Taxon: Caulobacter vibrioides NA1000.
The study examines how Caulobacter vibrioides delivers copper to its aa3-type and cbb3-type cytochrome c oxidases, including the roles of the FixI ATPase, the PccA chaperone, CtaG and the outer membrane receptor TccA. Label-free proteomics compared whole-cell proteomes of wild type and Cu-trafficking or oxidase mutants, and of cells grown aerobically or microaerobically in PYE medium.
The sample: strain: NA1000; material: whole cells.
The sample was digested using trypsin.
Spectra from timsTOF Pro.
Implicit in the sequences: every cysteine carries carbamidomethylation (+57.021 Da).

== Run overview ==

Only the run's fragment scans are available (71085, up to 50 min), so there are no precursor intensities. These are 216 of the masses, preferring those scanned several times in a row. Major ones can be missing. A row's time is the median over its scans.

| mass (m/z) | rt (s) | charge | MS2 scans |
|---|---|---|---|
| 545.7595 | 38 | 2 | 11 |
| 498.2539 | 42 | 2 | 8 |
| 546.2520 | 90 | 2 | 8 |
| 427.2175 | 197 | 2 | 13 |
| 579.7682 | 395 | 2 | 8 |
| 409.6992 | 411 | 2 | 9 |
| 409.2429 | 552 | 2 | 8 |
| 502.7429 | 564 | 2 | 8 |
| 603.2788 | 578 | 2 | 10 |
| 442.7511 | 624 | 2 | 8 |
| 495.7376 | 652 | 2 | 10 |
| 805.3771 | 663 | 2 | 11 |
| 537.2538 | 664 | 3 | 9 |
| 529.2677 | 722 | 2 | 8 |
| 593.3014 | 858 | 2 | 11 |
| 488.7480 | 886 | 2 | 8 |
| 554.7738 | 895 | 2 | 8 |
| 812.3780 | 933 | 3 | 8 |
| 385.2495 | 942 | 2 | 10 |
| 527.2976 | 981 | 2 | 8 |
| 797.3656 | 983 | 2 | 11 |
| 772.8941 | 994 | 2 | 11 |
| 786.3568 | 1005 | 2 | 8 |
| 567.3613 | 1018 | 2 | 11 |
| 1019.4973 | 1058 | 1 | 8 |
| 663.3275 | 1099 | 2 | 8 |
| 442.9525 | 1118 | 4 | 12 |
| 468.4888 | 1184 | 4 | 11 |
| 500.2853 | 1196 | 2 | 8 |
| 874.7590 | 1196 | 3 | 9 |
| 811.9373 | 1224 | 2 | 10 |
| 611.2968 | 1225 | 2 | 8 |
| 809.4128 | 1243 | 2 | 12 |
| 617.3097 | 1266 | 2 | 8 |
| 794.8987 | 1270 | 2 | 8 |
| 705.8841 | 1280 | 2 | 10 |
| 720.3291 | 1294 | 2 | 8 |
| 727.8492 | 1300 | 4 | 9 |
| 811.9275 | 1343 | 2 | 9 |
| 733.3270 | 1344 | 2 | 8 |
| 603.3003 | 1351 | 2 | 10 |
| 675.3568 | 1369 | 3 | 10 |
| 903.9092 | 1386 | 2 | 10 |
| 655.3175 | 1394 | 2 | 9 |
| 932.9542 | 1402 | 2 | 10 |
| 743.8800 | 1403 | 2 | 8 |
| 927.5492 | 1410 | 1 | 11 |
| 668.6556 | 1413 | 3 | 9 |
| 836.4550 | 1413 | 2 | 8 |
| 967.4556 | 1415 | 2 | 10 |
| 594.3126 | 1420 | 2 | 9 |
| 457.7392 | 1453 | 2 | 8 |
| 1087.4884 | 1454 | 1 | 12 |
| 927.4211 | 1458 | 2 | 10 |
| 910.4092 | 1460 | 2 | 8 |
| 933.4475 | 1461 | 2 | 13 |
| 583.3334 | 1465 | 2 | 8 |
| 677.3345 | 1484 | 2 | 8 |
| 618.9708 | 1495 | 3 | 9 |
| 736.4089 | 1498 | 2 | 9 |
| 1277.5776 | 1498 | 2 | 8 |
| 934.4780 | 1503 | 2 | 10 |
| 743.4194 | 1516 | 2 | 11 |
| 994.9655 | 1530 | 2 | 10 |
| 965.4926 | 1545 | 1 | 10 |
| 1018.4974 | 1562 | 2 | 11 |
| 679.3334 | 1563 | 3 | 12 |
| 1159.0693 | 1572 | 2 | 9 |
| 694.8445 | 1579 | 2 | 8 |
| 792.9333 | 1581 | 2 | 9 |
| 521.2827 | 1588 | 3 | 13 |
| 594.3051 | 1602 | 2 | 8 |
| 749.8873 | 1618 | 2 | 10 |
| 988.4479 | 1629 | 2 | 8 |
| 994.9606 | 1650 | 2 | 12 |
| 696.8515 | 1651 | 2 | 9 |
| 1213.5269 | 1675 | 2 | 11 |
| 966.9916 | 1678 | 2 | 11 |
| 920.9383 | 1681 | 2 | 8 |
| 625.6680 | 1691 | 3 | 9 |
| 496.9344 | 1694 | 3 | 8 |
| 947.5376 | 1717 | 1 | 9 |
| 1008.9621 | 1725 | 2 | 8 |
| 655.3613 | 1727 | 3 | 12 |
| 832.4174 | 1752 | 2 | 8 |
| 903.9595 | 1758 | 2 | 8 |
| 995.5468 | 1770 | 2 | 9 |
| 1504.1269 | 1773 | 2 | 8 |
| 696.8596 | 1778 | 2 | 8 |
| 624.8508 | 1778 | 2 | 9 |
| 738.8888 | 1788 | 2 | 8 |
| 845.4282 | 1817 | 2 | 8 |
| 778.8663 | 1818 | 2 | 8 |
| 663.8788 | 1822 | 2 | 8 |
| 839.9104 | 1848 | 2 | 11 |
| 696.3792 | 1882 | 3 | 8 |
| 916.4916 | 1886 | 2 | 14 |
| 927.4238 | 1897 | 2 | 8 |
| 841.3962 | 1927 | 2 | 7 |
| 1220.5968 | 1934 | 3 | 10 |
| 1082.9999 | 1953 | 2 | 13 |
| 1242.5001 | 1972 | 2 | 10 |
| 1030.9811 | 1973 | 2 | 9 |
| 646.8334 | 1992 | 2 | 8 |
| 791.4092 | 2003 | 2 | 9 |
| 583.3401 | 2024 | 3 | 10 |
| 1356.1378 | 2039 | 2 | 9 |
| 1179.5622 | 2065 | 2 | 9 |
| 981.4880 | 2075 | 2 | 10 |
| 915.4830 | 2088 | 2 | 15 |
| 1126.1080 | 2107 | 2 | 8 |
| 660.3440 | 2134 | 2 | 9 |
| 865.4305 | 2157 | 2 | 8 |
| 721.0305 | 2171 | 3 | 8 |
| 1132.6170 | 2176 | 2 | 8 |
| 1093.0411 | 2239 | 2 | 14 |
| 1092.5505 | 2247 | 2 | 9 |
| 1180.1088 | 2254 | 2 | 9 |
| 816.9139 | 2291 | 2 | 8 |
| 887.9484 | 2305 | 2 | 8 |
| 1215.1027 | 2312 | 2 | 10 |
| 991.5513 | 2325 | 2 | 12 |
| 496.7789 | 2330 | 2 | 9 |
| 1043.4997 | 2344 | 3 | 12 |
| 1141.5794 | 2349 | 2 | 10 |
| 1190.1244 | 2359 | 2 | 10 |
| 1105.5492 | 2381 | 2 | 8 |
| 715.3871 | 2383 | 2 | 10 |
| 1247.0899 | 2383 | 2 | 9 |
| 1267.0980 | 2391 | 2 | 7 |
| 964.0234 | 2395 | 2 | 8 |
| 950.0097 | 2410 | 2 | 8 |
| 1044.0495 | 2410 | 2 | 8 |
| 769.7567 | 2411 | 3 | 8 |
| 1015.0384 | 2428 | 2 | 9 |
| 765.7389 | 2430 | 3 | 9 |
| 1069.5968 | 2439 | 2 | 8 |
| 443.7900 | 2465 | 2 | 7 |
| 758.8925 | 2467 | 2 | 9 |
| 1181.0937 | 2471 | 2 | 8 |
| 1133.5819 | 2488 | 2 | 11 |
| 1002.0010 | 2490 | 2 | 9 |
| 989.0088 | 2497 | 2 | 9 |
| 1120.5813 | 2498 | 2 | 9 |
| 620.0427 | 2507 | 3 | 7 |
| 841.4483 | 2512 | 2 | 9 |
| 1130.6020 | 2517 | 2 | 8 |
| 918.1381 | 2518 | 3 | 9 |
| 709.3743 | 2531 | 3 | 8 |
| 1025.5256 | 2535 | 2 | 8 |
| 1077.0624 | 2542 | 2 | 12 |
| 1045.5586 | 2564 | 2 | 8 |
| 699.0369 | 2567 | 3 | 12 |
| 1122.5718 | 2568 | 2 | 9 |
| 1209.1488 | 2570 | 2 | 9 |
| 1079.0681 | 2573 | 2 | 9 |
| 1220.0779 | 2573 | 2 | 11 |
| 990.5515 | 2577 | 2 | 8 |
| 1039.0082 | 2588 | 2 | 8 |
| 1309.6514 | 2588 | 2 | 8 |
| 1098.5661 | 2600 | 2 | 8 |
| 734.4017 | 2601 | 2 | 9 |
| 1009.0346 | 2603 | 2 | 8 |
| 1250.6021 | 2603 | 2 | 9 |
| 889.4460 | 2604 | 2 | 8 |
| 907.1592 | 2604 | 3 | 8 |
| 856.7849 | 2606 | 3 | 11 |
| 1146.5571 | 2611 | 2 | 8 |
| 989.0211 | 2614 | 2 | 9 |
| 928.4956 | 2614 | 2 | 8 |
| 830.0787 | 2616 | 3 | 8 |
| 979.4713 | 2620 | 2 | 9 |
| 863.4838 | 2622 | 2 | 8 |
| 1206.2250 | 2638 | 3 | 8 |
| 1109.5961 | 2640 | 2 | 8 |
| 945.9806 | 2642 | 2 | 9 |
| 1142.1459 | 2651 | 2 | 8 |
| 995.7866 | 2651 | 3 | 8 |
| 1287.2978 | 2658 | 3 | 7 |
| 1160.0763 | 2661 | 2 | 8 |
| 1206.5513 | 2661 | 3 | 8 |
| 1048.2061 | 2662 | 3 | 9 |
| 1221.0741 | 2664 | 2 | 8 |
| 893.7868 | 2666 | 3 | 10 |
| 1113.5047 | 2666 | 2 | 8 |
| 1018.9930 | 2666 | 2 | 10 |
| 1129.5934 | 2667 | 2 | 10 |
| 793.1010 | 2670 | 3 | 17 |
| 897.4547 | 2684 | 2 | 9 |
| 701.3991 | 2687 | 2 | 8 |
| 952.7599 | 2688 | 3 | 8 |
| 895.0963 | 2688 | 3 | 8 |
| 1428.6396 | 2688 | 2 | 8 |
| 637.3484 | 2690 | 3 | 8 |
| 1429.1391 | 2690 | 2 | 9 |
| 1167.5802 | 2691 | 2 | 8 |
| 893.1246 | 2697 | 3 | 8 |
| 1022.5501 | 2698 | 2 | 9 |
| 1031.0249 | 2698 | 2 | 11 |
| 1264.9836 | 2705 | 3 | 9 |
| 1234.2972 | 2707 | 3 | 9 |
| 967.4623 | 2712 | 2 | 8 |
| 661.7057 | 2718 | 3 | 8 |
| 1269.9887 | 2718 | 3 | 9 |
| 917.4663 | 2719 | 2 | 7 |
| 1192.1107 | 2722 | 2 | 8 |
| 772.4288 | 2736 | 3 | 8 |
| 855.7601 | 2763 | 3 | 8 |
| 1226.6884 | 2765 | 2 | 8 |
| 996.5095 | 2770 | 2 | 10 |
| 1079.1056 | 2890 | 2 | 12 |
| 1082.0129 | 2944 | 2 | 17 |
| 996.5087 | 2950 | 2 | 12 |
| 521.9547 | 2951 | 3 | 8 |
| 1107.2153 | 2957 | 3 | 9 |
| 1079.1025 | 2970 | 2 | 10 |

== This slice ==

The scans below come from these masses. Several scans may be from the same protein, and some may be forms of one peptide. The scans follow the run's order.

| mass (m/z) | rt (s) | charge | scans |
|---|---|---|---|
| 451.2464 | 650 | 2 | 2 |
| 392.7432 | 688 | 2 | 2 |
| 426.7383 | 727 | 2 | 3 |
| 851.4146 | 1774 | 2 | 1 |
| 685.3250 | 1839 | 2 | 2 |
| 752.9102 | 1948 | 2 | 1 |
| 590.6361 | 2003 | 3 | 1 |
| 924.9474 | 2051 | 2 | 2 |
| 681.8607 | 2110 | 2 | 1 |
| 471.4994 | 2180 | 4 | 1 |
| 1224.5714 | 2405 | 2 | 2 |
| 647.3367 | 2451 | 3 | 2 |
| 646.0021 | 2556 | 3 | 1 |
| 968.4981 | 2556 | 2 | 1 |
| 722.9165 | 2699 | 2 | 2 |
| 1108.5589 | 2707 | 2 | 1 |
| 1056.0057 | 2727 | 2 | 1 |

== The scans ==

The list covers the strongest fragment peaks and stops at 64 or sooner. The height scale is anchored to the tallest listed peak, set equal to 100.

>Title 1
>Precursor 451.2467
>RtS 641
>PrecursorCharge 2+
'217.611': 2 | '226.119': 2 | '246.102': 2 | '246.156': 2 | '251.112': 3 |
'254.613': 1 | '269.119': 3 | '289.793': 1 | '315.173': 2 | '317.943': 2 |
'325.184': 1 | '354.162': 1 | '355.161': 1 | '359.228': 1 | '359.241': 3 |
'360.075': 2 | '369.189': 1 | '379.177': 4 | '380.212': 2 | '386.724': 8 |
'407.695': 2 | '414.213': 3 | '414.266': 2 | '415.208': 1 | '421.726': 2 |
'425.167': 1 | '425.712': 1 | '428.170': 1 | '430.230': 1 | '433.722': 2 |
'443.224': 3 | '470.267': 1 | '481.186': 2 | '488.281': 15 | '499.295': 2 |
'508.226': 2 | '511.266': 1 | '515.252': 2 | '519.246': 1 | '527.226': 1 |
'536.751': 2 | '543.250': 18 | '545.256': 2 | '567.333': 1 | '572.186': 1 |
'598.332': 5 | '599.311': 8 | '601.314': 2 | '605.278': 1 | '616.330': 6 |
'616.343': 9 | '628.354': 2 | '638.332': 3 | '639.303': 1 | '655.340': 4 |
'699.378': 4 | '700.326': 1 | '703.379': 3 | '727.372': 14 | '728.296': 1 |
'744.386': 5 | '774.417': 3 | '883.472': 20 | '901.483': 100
Call: ERQEIAR
Probability correct: 0.99
Ions assigned: 246.156: y2, 269.119: b2-NH3, 359.241: y3, 386.724: y6^2, 414.213: b3, 470.267: y4-H2O, 488.281: y4, 543.250: b4, 598.332: y5-H2O, 599.311: y5-NH3, 616.343: y5, 638.332: b5-H2O, 639.303: b5-NH3, 699.378: a6, 727.372: b6, 901.483: precursor

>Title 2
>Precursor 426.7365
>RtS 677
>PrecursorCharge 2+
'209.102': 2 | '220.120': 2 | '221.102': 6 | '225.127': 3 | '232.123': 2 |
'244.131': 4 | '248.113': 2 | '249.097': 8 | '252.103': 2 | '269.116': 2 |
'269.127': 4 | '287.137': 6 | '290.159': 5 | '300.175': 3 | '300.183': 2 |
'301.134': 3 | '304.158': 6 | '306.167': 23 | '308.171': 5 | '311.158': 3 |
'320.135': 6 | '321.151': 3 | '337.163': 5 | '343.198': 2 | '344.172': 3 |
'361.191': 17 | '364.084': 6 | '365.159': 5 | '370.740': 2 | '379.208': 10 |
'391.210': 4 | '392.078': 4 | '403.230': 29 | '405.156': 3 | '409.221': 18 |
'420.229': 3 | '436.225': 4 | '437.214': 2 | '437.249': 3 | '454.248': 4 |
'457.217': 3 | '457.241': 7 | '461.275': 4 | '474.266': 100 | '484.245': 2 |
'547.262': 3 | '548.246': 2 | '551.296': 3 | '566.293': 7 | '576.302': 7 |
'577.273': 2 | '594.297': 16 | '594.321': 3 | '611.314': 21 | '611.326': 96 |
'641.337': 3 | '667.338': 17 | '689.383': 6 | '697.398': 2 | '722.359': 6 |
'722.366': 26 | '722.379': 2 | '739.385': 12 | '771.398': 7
Call: LQHAVER
Probability correct: 0.99
Ions assigned: 209.102: internal-HA, 287.137: y2-NH3, 304.158: y2, 306.167: y5^2, 308.171: internal-HAV, 337.163: internal-QHA, 361.191: y6-H2O^2, 379.208: b3, 403.230: y3, 437.214: internal-HAVE, 457.241: y4-NH3, 474.266: y4, 594.297: y5-NH3, 611.326: y5, 722.359: y6-NH3, 739.385: y6

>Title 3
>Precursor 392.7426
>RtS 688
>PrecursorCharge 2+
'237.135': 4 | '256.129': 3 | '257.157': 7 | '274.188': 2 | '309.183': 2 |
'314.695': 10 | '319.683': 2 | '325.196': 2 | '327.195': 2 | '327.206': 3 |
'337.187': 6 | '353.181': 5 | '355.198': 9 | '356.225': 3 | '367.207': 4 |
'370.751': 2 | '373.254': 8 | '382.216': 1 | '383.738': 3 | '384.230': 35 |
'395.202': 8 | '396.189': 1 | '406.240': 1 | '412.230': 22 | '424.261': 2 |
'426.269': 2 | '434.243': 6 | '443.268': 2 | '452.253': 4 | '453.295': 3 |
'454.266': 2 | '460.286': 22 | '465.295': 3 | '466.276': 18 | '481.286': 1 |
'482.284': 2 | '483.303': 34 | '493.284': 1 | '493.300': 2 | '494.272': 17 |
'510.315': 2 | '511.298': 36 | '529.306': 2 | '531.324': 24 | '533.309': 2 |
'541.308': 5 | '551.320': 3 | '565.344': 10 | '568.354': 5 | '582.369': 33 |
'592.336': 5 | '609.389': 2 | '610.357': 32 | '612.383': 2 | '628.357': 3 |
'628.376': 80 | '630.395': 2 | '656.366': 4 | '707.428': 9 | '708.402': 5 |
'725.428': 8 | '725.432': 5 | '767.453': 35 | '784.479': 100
Call: RPASVVR
Probability correct: 0.99
Ions assigned: 237.135: b2-NH3, 256.129: internal-PAS, 257.157: y2-NH3, 274.188: y2, 314.695: y6^2, 325.196: b3, 355.198: internal-PASV, 356.225: y3-NH3, 373.254: y3, 383.738: precursor-H2O^2, 384.230: precursor-NH3^2, 395.202: b4-NH3, 412.230: b4, 454.266: internal-PASVV, 460.286: y4, 483.303: a5, 493.284: b5-H2O, 494.272: b5-NH3, 511.298: b5, 531.324: y5, 582.369: a6, 610.357: b6, 628.376: y6, 784.479: precursor

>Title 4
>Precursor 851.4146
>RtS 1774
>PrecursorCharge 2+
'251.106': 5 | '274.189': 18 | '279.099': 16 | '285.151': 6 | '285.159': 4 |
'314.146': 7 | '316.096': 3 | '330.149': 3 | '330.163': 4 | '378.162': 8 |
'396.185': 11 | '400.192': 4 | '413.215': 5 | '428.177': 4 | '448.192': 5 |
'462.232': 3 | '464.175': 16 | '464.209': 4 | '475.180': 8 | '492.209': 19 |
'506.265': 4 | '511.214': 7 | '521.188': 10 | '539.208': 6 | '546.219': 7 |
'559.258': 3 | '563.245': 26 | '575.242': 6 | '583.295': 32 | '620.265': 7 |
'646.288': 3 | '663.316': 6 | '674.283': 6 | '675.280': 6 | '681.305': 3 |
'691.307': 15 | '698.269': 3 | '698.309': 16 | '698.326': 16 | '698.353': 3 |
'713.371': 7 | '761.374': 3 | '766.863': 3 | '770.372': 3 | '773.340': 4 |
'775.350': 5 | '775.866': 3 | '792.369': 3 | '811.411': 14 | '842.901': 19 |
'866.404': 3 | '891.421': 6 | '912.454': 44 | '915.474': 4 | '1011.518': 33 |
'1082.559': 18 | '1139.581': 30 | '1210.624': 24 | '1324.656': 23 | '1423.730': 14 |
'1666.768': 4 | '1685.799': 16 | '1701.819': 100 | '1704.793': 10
Call: YDVNAGAVTIDGHDVR
Probability correct: 0.99
Ions assigned: 251.106: a2, 274.189: y2, 279.099: b2, 314.146: internal-NAGA, 378.162: b3, 475.180: b4-NH3, 492.209: b4, 506.265: y9^2, 546.219: b5-NH3, 563.245: b5, 583.295: y5, 620.265: b6, 674.283: b7-NH3, 681.305: y6-NH3, 691.307: b7, 698.326: y6, 761.374: y15-NH3^2, 773.340: b8-NH3, 811.411: y7, 842.901: precursor-NH3^2, 891.421: b9, 912.454: y8, 1011.518: y9, 1082.559: y10, 1139.581: y11, 1210.624: y12, 1324.656: y13, 1423.730: y14, 1701.819: precursor

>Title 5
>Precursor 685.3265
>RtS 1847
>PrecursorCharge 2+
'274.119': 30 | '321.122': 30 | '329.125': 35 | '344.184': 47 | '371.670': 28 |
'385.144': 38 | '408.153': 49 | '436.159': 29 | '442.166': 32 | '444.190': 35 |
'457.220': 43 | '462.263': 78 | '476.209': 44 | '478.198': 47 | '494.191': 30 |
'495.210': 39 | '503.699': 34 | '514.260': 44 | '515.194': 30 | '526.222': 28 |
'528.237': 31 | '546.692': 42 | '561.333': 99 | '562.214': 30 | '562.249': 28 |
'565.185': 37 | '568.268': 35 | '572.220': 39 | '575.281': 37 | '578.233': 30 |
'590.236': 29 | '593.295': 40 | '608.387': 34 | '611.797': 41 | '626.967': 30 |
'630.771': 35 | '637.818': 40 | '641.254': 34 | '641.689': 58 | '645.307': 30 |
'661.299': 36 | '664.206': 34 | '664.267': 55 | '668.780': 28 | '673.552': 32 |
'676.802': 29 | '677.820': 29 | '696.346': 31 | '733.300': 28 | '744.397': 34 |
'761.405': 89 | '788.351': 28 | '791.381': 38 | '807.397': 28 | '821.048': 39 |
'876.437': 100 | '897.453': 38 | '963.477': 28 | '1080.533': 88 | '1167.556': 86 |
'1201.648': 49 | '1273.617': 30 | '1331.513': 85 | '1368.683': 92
Call: MASGFDAEVTVSR
Probability correct: 0.99
Ions assigned: 329.125: b4-H2O, 462.263: y4, 561.333: y5, 575.281: y11-H2O^2, 676.802: precursor-NH3^2, 761.405: y7, 876.437: y8, 1080.533: y10, 1167.556: y11

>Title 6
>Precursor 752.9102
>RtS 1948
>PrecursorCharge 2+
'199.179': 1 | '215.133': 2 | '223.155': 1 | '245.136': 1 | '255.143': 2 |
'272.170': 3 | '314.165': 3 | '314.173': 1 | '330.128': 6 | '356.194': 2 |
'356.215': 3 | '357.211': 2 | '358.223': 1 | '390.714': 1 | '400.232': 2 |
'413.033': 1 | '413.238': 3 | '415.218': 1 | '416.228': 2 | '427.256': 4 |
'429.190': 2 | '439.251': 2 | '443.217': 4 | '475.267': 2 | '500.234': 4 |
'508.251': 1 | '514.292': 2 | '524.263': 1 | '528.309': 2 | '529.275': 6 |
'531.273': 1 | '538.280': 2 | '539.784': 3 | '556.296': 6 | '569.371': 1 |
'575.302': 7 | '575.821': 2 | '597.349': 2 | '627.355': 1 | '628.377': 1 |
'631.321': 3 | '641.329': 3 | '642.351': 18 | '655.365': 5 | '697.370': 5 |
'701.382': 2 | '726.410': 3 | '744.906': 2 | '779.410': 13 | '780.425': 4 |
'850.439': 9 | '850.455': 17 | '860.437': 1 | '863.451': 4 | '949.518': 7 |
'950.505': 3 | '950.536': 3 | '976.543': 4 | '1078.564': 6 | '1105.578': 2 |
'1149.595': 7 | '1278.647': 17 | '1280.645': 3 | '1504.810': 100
Call: LLEAEVAHLEQPR
Probability correct: 0.99
Ions assigned: 199.179: a2, 255.143: y2-NH3, 272.170: y2, 330.128: internal-EAE, 356.215: b3, 400.232: y3, 427.256: b4, 475.267: y8^2, 508.251: internal-HLEQ, 529.275: y4, 531.273: y9-NH3^2, 538.280: b5-H2O, 539.784: y9^2, 556.296: b5, 575.302: y10^2, 631.321: y11-NH3^2, 642.351: y5, 655.365: b6, 726.410: b7, 779.410: y6, 850.455: y7, 863.451: b8, 949.518: y8, 976.543: b9, 1078.564: y9, 1105.578: b10, 1149.595: y10, 1278.647: y11, 1504.810: precursor

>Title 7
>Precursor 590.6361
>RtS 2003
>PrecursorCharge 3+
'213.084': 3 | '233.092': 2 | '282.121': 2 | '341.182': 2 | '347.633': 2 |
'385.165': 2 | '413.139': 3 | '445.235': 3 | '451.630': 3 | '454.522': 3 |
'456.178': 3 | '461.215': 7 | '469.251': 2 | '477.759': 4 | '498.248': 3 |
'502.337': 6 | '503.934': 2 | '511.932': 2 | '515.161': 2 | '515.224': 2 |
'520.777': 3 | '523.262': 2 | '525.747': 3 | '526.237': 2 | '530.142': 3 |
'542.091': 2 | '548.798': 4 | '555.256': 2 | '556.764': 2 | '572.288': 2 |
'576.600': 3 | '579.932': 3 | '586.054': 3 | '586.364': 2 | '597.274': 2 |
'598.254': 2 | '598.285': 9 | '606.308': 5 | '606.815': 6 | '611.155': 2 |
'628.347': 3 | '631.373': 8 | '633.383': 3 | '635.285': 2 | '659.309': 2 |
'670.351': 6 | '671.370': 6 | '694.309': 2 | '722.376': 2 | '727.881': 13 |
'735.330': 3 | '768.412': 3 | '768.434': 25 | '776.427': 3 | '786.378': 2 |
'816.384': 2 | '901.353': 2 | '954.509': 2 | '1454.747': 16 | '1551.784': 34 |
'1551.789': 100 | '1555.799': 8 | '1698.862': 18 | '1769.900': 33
Call: AFPDKDAAWHETILR
Probability correct: 0.99
Ions assigned: 213.084: internal-PD, 341.182: internal-PDK, 469.251: y7-NH3^2, 477.759: y7^2, 502.337: y4, 548.798: y9^2, 598.285: internal-PDKDAA, 606.308: y10^2, 606.815: y10^2 iso1, 631.373: y5, 670.351: y11^2, 727.881: y12^2, 768.434: y6, 816.384: b8, 954.509: y7, 1454.747: y12, 1551.789: y13, 1698.862: y14, 1769.900: precursor

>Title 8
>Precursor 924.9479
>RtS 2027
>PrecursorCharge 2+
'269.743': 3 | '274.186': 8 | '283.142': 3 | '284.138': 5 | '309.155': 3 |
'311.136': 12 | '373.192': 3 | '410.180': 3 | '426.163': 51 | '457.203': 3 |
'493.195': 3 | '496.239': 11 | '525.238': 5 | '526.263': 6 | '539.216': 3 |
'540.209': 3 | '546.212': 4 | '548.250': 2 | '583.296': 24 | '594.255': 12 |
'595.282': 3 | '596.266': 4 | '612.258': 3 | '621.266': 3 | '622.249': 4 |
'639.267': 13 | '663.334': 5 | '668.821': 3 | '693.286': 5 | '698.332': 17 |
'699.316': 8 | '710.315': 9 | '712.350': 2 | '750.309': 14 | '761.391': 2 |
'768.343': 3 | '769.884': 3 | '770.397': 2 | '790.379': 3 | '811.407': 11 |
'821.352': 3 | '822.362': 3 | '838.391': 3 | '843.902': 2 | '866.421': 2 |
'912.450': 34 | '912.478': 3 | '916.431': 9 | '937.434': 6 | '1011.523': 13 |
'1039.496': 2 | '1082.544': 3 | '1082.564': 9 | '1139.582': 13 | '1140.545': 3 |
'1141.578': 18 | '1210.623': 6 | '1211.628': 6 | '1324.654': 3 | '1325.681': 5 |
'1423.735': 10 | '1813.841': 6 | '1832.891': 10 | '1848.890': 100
Against scan 4, this peptide measures about 147.07 Da heavier. The peaks in common include scan 4's y7, y8, y9, y10, y11, y12, y13 and y14. Moved by the same mass: that scan's b2 to 426.163 (b3 here), b3 to 525.238 (b4 here), b4 to 639.267 (b5 here), b5 to 710.315 (b6 here).
Call: FYDVNAGAVTIDGHDVR
Probability correct: 0.99
Ions assigned: 274.186: y2, 283.142: a2, 311.136: b2, 426.163: b3, 525.238: b4, 526.263: y4, 583.296: y5, 621.266: b5-H2O, 622.249: b5-NH3, 639.267: b5, 693.286: b6-NH3, 698.332: y6, 710.315: b6, 750.309: b7-NH3, 769.884: y15^2, 811.407: y7, 821.352: b8-NH3, 912.450: y8, 916.431: precursor-NH3^2, 937.434: b9, 1011.523: y9, 1082.564: y10, 1139.582: y11, 1210.623: y12, 1211.628: y12 iso1, 1324.654: y13, 1423.735: y14, 1848.890: precursor

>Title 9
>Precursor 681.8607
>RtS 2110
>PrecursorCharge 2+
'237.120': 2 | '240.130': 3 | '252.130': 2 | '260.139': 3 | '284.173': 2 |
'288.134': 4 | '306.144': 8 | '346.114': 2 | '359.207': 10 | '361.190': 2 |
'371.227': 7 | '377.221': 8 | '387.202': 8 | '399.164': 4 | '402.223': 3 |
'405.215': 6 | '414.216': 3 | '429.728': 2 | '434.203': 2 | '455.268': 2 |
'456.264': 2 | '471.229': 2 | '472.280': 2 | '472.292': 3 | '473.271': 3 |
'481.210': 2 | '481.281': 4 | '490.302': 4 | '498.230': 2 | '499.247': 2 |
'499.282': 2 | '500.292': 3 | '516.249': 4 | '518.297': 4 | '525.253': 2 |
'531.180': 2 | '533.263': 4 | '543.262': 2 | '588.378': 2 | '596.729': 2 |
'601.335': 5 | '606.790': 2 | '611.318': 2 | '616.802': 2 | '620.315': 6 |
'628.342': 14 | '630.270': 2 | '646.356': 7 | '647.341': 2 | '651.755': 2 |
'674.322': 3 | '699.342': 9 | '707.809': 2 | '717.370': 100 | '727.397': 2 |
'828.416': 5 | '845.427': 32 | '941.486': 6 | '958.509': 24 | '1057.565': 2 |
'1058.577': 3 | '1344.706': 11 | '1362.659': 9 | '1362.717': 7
Call: FGTVLQPMSVQR
Probability correct: 0.90
Ions assigned: 288.134: b3-H2O, 306.144: b3, 371.227: internal-GTVL, 387.202: b4-H2O, 405.215: b4, 414.216: y7-H2O^2, 490.302: a5, 500.292: b5-H2O, 518.297: b5, 543.262: internal-PMSVQ, 620.315: y5, 628.342: b6-H2O, 646.356: b6, 717.370: y6, 845.427: y7, 941.486: y8-NH3, 958.509: y8, 1057.565: y9, 1362.717: precursor

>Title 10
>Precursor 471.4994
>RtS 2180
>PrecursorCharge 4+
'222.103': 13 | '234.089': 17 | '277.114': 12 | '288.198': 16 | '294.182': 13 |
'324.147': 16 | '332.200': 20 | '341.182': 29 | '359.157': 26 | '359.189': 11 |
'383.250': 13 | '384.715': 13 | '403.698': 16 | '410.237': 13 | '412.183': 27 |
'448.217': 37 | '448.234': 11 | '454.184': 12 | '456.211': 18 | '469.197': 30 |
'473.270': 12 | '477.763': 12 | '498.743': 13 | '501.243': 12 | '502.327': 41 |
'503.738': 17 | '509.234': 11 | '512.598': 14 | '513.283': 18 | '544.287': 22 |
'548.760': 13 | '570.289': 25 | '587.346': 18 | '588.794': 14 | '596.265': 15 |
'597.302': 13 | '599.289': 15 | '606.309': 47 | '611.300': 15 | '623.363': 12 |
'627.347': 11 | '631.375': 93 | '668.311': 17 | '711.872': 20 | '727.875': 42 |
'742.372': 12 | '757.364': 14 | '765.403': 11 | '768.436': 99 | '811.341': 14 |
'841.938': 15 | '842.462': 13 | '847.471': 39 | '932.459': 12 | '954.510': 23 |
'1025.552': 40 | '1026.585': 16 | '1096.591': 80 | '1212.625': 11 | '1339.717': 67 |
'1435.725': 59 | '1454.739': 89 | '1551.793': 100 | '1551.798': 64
Relative to scan 7, the neutral mass is about 113.08 Da heavier. The peaks in common include that scan's y5, y6, y7, y7^2, y10^2, y12, y12^2 and y13.
Call: LAFPDKDAAWHETILR
Probability correct: 0.99
Ions assigned: 288.198: y2, 324.147: internal-WH, 332.200: b3, 341.182: internal-PDK, 359.157: internal-DKD, 384.715: y6^2, 456.211: internal-PDKD, 477.763: y7^2, 502.327: y4, 513.283: y8^2, 570.289: b15^3, 597.302: y10-H2O^2, 606.309: y10^2, 631.375: y5, 727.875: y12^2, 768.436: y6, 954.510: y7, 1025.552: y8, 1096.591: y9, 1339.717: y11, 1454.739: y12, 1551.793: y13

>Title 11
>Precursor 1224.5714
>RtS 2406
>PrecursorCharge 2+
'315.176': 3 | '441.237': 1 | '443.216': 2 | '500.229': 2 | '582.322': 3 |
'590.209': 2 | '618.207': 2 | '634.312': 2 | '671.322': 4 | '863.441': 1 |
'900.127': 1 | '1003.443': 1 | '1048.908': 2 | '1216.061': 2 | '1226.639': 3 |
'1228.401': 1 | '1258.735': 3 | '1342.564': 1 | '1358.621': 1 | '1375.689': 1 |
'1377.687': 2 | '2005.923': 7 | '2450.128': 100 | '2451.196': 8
Call: ALEELDTDDAADVIDDLDDTKR
Probability correct: 0.60
Ions assigned: 443.216: b4, 634.312: y5, 671.322: b6, 1216.061: precursor-NH3^2, 1358.621: b13, 1375.689: y12, 2005.923: y18

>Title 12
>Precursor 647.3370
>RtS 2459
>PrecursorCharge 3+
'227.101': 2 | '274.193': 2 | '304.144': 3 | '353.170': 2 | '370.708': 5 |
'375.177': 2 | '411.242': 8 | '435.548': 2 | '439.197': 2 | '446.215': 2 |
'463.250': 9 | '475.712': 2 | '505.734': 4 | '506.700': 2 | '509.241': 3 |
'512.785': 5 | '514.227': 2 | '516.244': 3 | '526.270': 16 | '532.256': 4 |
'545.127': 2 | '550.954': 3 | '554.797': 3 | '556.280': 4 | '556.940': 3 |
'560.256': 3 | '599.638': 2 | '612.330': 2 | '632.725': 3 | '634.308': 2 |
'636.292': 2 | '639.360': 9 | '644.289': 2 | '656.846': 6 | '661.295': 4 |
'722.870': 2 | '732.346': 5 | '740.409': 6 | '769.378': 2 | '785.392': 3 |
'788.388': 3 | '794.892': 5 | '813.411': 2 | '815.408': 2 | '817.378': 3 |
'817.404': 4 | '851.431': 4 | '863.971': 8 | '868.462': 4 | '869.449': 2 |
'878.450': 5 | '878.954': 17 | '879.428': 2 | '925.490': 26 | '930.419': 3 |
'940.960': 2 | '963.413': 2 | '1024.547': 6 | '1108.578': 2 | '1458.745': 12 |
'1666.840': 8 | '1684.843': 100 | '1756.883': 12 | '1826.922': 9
Call: LAAPEFWTVGQTIDHVR
Probability correct: 0.99
Ions assigned: 274.193: y2, 370.708: y6^2, 411.242: y3, 463.250: y8^2, 509.241: y4-NH3, 512.785: y9^2, 526.270: y4, 554.797: y10-NH3^2, 560.256: internal-PEFW, 639.360: y5, 740.409: y6, 785.392: y13-H2O^2, 815.408: b7, 851.431: y7-NH3, 868.462: y7, 869.449: y15-H2O^2, 878.450: y15^2, 925.490: y8, 1024.547: y9, 1108.578: y10-NH3, 1458.745: y12, 1666.840: b15, 1684.843: y14, 1826.922: y16

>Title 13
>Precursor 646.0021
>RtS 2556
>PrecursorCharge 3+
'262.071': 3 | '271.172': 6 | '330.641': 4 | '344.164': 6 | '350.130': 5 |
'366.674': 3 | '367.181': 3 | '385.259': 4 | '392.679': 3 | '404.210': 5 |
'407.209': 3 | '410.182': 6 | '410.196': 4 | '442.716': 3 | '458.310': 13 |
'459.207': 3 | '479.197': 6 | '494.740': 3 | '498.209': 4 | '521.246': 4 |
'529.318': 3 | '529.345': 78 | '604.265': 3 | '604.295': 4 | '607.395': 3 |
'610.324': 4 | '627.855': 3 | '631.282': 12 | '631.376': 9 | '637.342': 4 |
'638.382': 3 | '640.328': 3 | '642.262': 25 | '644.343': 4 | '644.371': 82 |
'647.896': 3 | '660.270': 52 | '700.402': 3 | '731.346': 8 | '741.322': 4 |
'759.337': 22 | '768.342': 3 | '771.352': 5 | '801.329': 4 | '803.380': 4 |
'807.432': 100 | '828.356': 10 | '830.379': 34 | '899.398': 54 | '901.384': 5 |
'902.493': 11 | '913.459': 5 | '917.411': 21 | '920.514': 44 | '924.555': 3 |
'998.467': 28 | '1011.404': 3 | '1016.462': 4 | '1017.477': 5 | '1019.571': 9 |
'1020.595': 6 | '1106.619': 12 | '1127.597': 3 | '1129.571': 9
Call: GAHSGSYVASVLYDAGLIR
Probability correct: 0.99
Ions assigned: 271.172: y2-NH3, 330.641: b7^2, 410.182: b5, 458.310: y4, 459.207: b10^2, 479.197: b6-H2O, 529.345: y5, 640.328: precursor-NH3^3, 642.262: b7-H2O, 644.371: y6, 660.270: b7, 731.346: a8, 741.322: b8-H2O, 759.337: b8, 807.432: y7, 830.379: b9, 899.398: b10-H2O, 902.493: y8-H2O, 917.411: b10, 920.514: y8, 998.467: b11-H2O, 1016.462: b11, 1019.571: y9, 1106.619: y10, 1129.571: b12

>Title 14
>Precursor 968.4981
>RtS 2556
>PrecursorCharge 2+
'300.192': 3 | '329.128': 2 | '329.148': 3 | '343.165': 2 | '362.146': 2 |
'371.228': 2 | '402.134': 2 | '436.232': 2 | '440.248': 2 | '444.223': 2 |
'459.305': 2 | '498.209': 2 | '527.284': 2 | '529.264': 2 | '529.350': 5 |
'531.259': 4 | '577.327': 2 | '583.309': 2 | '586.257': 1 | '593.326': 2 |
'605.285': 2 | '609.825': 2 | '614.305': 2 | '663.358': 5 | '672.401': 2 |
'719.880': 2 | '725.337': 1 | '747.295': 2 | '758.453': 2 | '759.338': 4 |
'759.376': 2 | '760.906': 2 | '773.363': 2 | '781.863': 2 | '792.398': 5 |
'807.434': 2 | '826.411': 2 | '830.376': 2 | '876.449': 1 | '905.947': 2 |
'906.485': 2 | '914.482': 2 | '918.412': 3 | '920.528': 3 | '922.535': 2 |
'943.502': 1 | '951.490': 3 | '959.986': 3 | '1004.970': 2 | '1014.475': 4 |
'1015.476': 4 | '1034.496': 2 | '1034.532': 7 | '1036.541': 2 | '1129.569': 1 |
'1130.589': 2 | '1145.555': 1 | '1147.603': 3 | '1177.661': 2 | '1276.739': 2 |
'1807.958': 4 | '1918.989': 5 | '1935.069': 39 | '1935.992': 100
Same neutral mass as scan 13, in a different charge state and at about the same time. Recurring here: that scan's b8, b9, b12, y5, y7 and y8.
Call: GAHSGSYVASVLYDAGLIR
Probability correct: 0.90
Ions assigned: 529.350: y5, 759.338: b8, 807.434: y7, 830.376: b9, 920.528: y8, 959.986: precursor-NH3^2, 1129.569: b12, 1177.661: y11, 1276.739: y12, 1807.958: y17, 1935.992: precursor
Probably mixed in: SVLACTSALELENLNFR/2 at m/z 968.99, with 300.192: b3, 436.232: y3, 531.259: b5, 663.358: y5, 792.398: y6, 1034.532: y8

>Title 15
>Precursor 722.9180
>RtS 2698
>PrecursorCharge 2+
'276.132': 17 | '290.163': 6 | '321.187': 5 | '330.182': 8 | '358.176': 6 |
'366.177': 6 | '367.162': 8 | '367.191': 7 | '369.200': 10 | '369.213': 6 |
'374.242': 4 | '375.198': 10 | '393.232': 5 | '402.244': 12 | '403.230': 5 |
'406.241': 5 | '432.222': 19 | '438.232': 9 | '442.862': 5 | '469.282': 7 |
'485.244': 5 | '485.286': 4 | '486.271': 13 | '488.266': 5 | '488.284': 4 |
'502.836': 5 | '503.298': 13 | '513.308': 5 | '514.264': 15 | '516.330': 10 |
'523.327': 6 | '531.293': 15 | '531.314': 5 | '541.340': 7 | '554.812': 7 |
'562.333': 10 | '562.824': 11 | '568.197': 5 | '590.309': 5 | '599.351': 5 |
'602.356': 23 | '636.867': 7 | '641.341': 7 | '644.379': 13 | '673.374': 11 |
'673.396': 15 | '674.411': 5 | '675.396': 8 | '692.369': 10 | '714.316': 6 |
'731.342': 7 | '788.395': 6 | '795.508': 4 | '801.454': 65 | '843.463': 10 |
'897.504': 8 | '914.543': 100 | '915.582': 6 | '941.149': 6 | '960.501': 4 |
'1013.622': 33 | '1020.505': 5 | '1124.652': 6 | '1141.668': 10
Call: GVFQVIQASLINR
Probability correct: 0.99
Ions assigned: 276.132: internal-FQ, 375.198: internal-VFQ, 402.244: y3, 432.222: b4, 488.284: internal-FQVI, 503.298: a5, 514.264: b5-NH3, 531.293: b5, 562.333: y10-H2O^2, 562.824: y10-NH3^2, 602.356: y5, 644.379: b6, 673.396: y6, 801.454: y7, 843.463: b8, 897.504: y8-NH3, 914.543: y8, 1013.622: y9, 1124.652: y10-NH3, 1141.668: y10

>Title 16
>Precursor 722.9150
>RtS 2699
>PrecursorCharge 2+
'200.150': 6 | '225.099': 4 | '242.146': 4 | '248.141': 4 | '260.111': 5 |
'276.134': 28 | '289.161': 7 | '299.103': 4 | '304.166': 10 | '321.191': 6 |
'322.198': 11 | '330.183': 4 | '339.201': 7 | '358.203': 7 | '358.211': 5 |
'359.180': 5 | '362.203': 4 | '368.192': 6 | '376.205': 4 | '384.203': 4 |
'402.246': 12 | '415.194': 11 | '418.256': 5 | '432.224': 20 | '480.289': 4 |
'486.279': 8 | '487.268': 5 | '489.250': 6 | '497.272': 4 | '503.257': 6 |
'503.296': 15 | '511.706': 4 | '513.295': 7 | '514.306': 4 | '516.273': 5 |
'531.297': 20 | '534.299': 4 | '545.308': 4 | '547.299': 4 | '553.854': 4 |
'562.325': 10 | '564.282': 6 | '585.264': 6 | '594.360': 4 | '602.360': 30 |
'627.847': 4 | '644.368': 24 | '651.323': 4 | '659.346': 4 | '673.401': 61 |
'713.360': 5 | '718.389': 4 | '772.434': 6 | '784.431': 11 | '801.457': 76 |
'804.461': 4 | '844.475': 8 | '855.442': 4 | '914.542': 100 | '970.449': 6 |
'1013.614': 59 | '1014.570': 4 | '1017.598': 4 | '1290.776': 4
Same precursor as scan 15 and at about the same time. The peaks in common include scan 15's b5, b6, y3, y5, y6, y7, y8 and y9.
Call: GVFQVIQASLINR
Probability correct: 0.99
Ions assigned: 248.141: internal-FQ-CO, 276.134: internal-FQ, 289.161: y2, 304.166: b3, 402.246: y3, 415.194: b4-NH3, 432.224: b4, 503.296: a5, 531.297: b5, 562.325: y10-H2O^2, 602.360: y5, 644.368: b6, 673.401: y6, 772.434: b7, 784.431: y7-NH3, 801.457: y7, 914.542: y8, 1013.614: y9

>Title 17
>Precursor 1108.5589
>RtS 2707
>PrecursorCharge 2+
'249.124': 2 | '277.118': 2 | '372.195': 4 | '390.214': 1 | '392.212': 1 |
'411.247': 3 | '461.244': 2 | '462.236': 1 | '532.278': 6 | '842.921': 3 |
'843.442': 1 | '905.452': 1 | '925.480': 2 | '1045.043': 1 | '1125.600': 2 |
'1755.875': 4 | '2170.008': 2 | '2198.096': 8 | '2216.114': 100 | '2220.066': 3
Call: EFLAAPEFWTVGQTIDHVR
Probability correct: 0.90
Ions assigned: 249.124: a2, 277.118: b2, 372.195: b3-H2O, 411.247: y3, 461.244: b4, 532.278: b5, 842.921: y14^2, 905.452: b8, 925.480: y8, 1125.600: y10, 1755.875: y15, 2216.114: precursor

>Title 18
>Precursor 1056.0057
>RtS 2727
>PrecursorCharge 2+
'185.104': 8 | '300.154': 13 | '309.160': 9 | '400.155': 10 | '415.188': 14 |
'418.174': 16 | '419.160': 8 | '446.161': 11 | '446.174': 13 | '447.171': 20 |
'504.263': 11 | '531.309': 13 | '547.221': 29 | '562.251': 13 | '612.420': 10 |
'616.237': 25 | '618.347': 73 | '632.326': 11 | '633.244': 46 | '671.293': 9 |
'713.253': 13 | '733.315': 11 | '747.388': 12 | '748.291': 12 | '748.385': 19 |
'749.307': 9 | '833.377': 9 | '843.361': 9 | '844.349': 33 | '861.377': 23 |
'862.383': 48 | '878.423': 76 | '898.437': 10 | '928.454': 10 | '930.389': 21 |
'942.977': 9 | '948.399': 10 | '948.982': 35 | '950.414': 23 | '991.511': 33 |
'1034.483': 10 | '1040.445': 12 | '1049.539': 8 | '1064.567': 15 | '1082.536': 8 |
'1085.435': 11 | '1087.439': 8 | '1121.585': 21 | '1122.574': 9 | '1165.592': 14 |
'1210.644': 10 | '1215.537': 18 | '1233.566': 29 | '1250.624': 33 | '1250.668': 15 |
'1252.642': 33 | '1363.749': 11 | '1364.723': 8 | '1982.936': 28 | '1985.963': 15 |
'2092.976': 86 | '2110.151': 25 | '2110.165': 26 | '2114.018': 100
Call: GAMGETSNLSTAIMESLDGVK
Probability correct: 0.99
Ions assigned: 418.174: a5, 419.160: internal-MGET, 446.174: b5, 531.309: y5, 547.221: b6, 616.237: b7-H2O, 618.347: y6, 747.388: y7, 748.291: b8, 833.377: a9, 843.361: b9-H2O, 844.349: b9-NH3, 861.377: b9, 878.423: y8, 930.389: b10-H2O, 948.399: b10, 991.511: y9, 1233.566: b13, 1250.624: y12, 1982.936: y19

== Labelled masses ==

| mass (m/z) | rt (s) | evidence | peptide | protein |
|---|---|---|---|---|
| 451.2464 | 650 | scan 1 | ERQEIAR | ftsL |
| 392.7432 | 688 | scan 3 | RPASVVR | O-antigen polymerase (A0A0H3C4R6) |
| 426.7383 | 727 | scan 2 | LQHAVER | Feruloyl-CoA synthetase (A0A0H3C4G9) |
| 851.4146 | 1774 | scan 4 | YDVNAGAVTIDGHDVR | Phospholipid-lipopolysaccharide ABC transporter (A0A0H3C504) |
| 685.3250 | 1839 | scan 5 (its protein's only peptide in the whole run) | MASGFDAEVTVSR | Phosphocarrier protein HPr (A0A0H3C344) (rests on one peptide) |
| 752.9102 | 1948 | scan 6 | LLEAEVAHLEQPR | ftsL |
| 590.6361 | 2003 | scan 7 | AFPDKDAAWHETILR | Lipid A biosynthesis lauroyl acyltransferase (A0A0H3C8T4) |
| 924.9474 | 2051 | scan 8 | FYDVNAGAVTIDGHDVR | Phospholipid-lipopolysaccharide ABC transporter (A0A0H3C504) |
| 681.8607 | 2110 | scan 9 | FGTVLQPMSVQR | Lipid A biosynthesis lauroyl acyltransferase (A0A0H3C8T4) |
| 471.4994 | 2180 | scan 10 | LAFPDKDAAWHETILR | Lipid A biosynthesis lauroyl acyltransferase (A0A0H3C8T4) |
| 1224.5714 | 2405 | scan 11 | ALEELDTDDAADVIDDLDDTKR (uncertain) | Magnesium transporter MgtE (A0A0H3CA80), if the peptide is right |
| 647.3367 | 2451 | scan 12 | LAAPEFWTVGQTIDHVR | Magnesium transporter MgtE (A0A0H3CA80) |
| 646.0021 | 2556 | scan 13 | GAHSGSYVASVLYDAGLIR | Phospholipid-lipopolysaccharide ABC transporter (A0A0H3C504) |
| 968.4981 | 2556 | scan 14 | GAHSGSYVASVLYDAGLIR | Phospholipid-lipopolysaccharide ABC transporter (A0A0H3C504) |
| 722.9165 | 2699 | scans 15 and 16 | GVFQVIQASLINR | Phospholipid-lipopolysaccharide ABC transporter (A0A0H3C504) |
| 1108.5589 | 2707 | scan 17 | EFLAAPEFWTVGQTIDHVR | Magnesium transporter MgtE (A0A0H3CA80) |
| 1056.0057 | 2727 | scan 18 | GAMGETSNLSTAIMESLDGVK | Phospholipid-lipopolysaccharide ABC transporter (A0A0H3C504) |

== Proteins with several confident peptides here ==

- Scans 1 and 6: 2 peptides of Cell division protein FtsL (ftsL, A0A0H3CB25). These scans cover residues 42-48 and 62-74 of its 147 residues.
- Scans 4, 8, 13, 14, 15, 16 and 18: 5 peptides of Phospholipid-lipopolysaccharide ABC transporter (CCNA_00307, A0A0H3C504). These scans cover residues 82-94, 121-139, 198-218 and 406-422 of its 607 residues.
- Scans 7, 9 and 10: 3 peptides of Lipid A biosynthesis lauroyl acyltransferase (CCNA_02333, A0A0H3C8T4). These scans cover residues 63-78 and 229-240 of its 314 residues.
- Scans 12 and 17: 2 peptides of Magnesium transporter MgtE (CCNA_02256, A0A0H3CA80). These scans cover residues 180-198 of its 489 residues. Scan 11 may belong here too.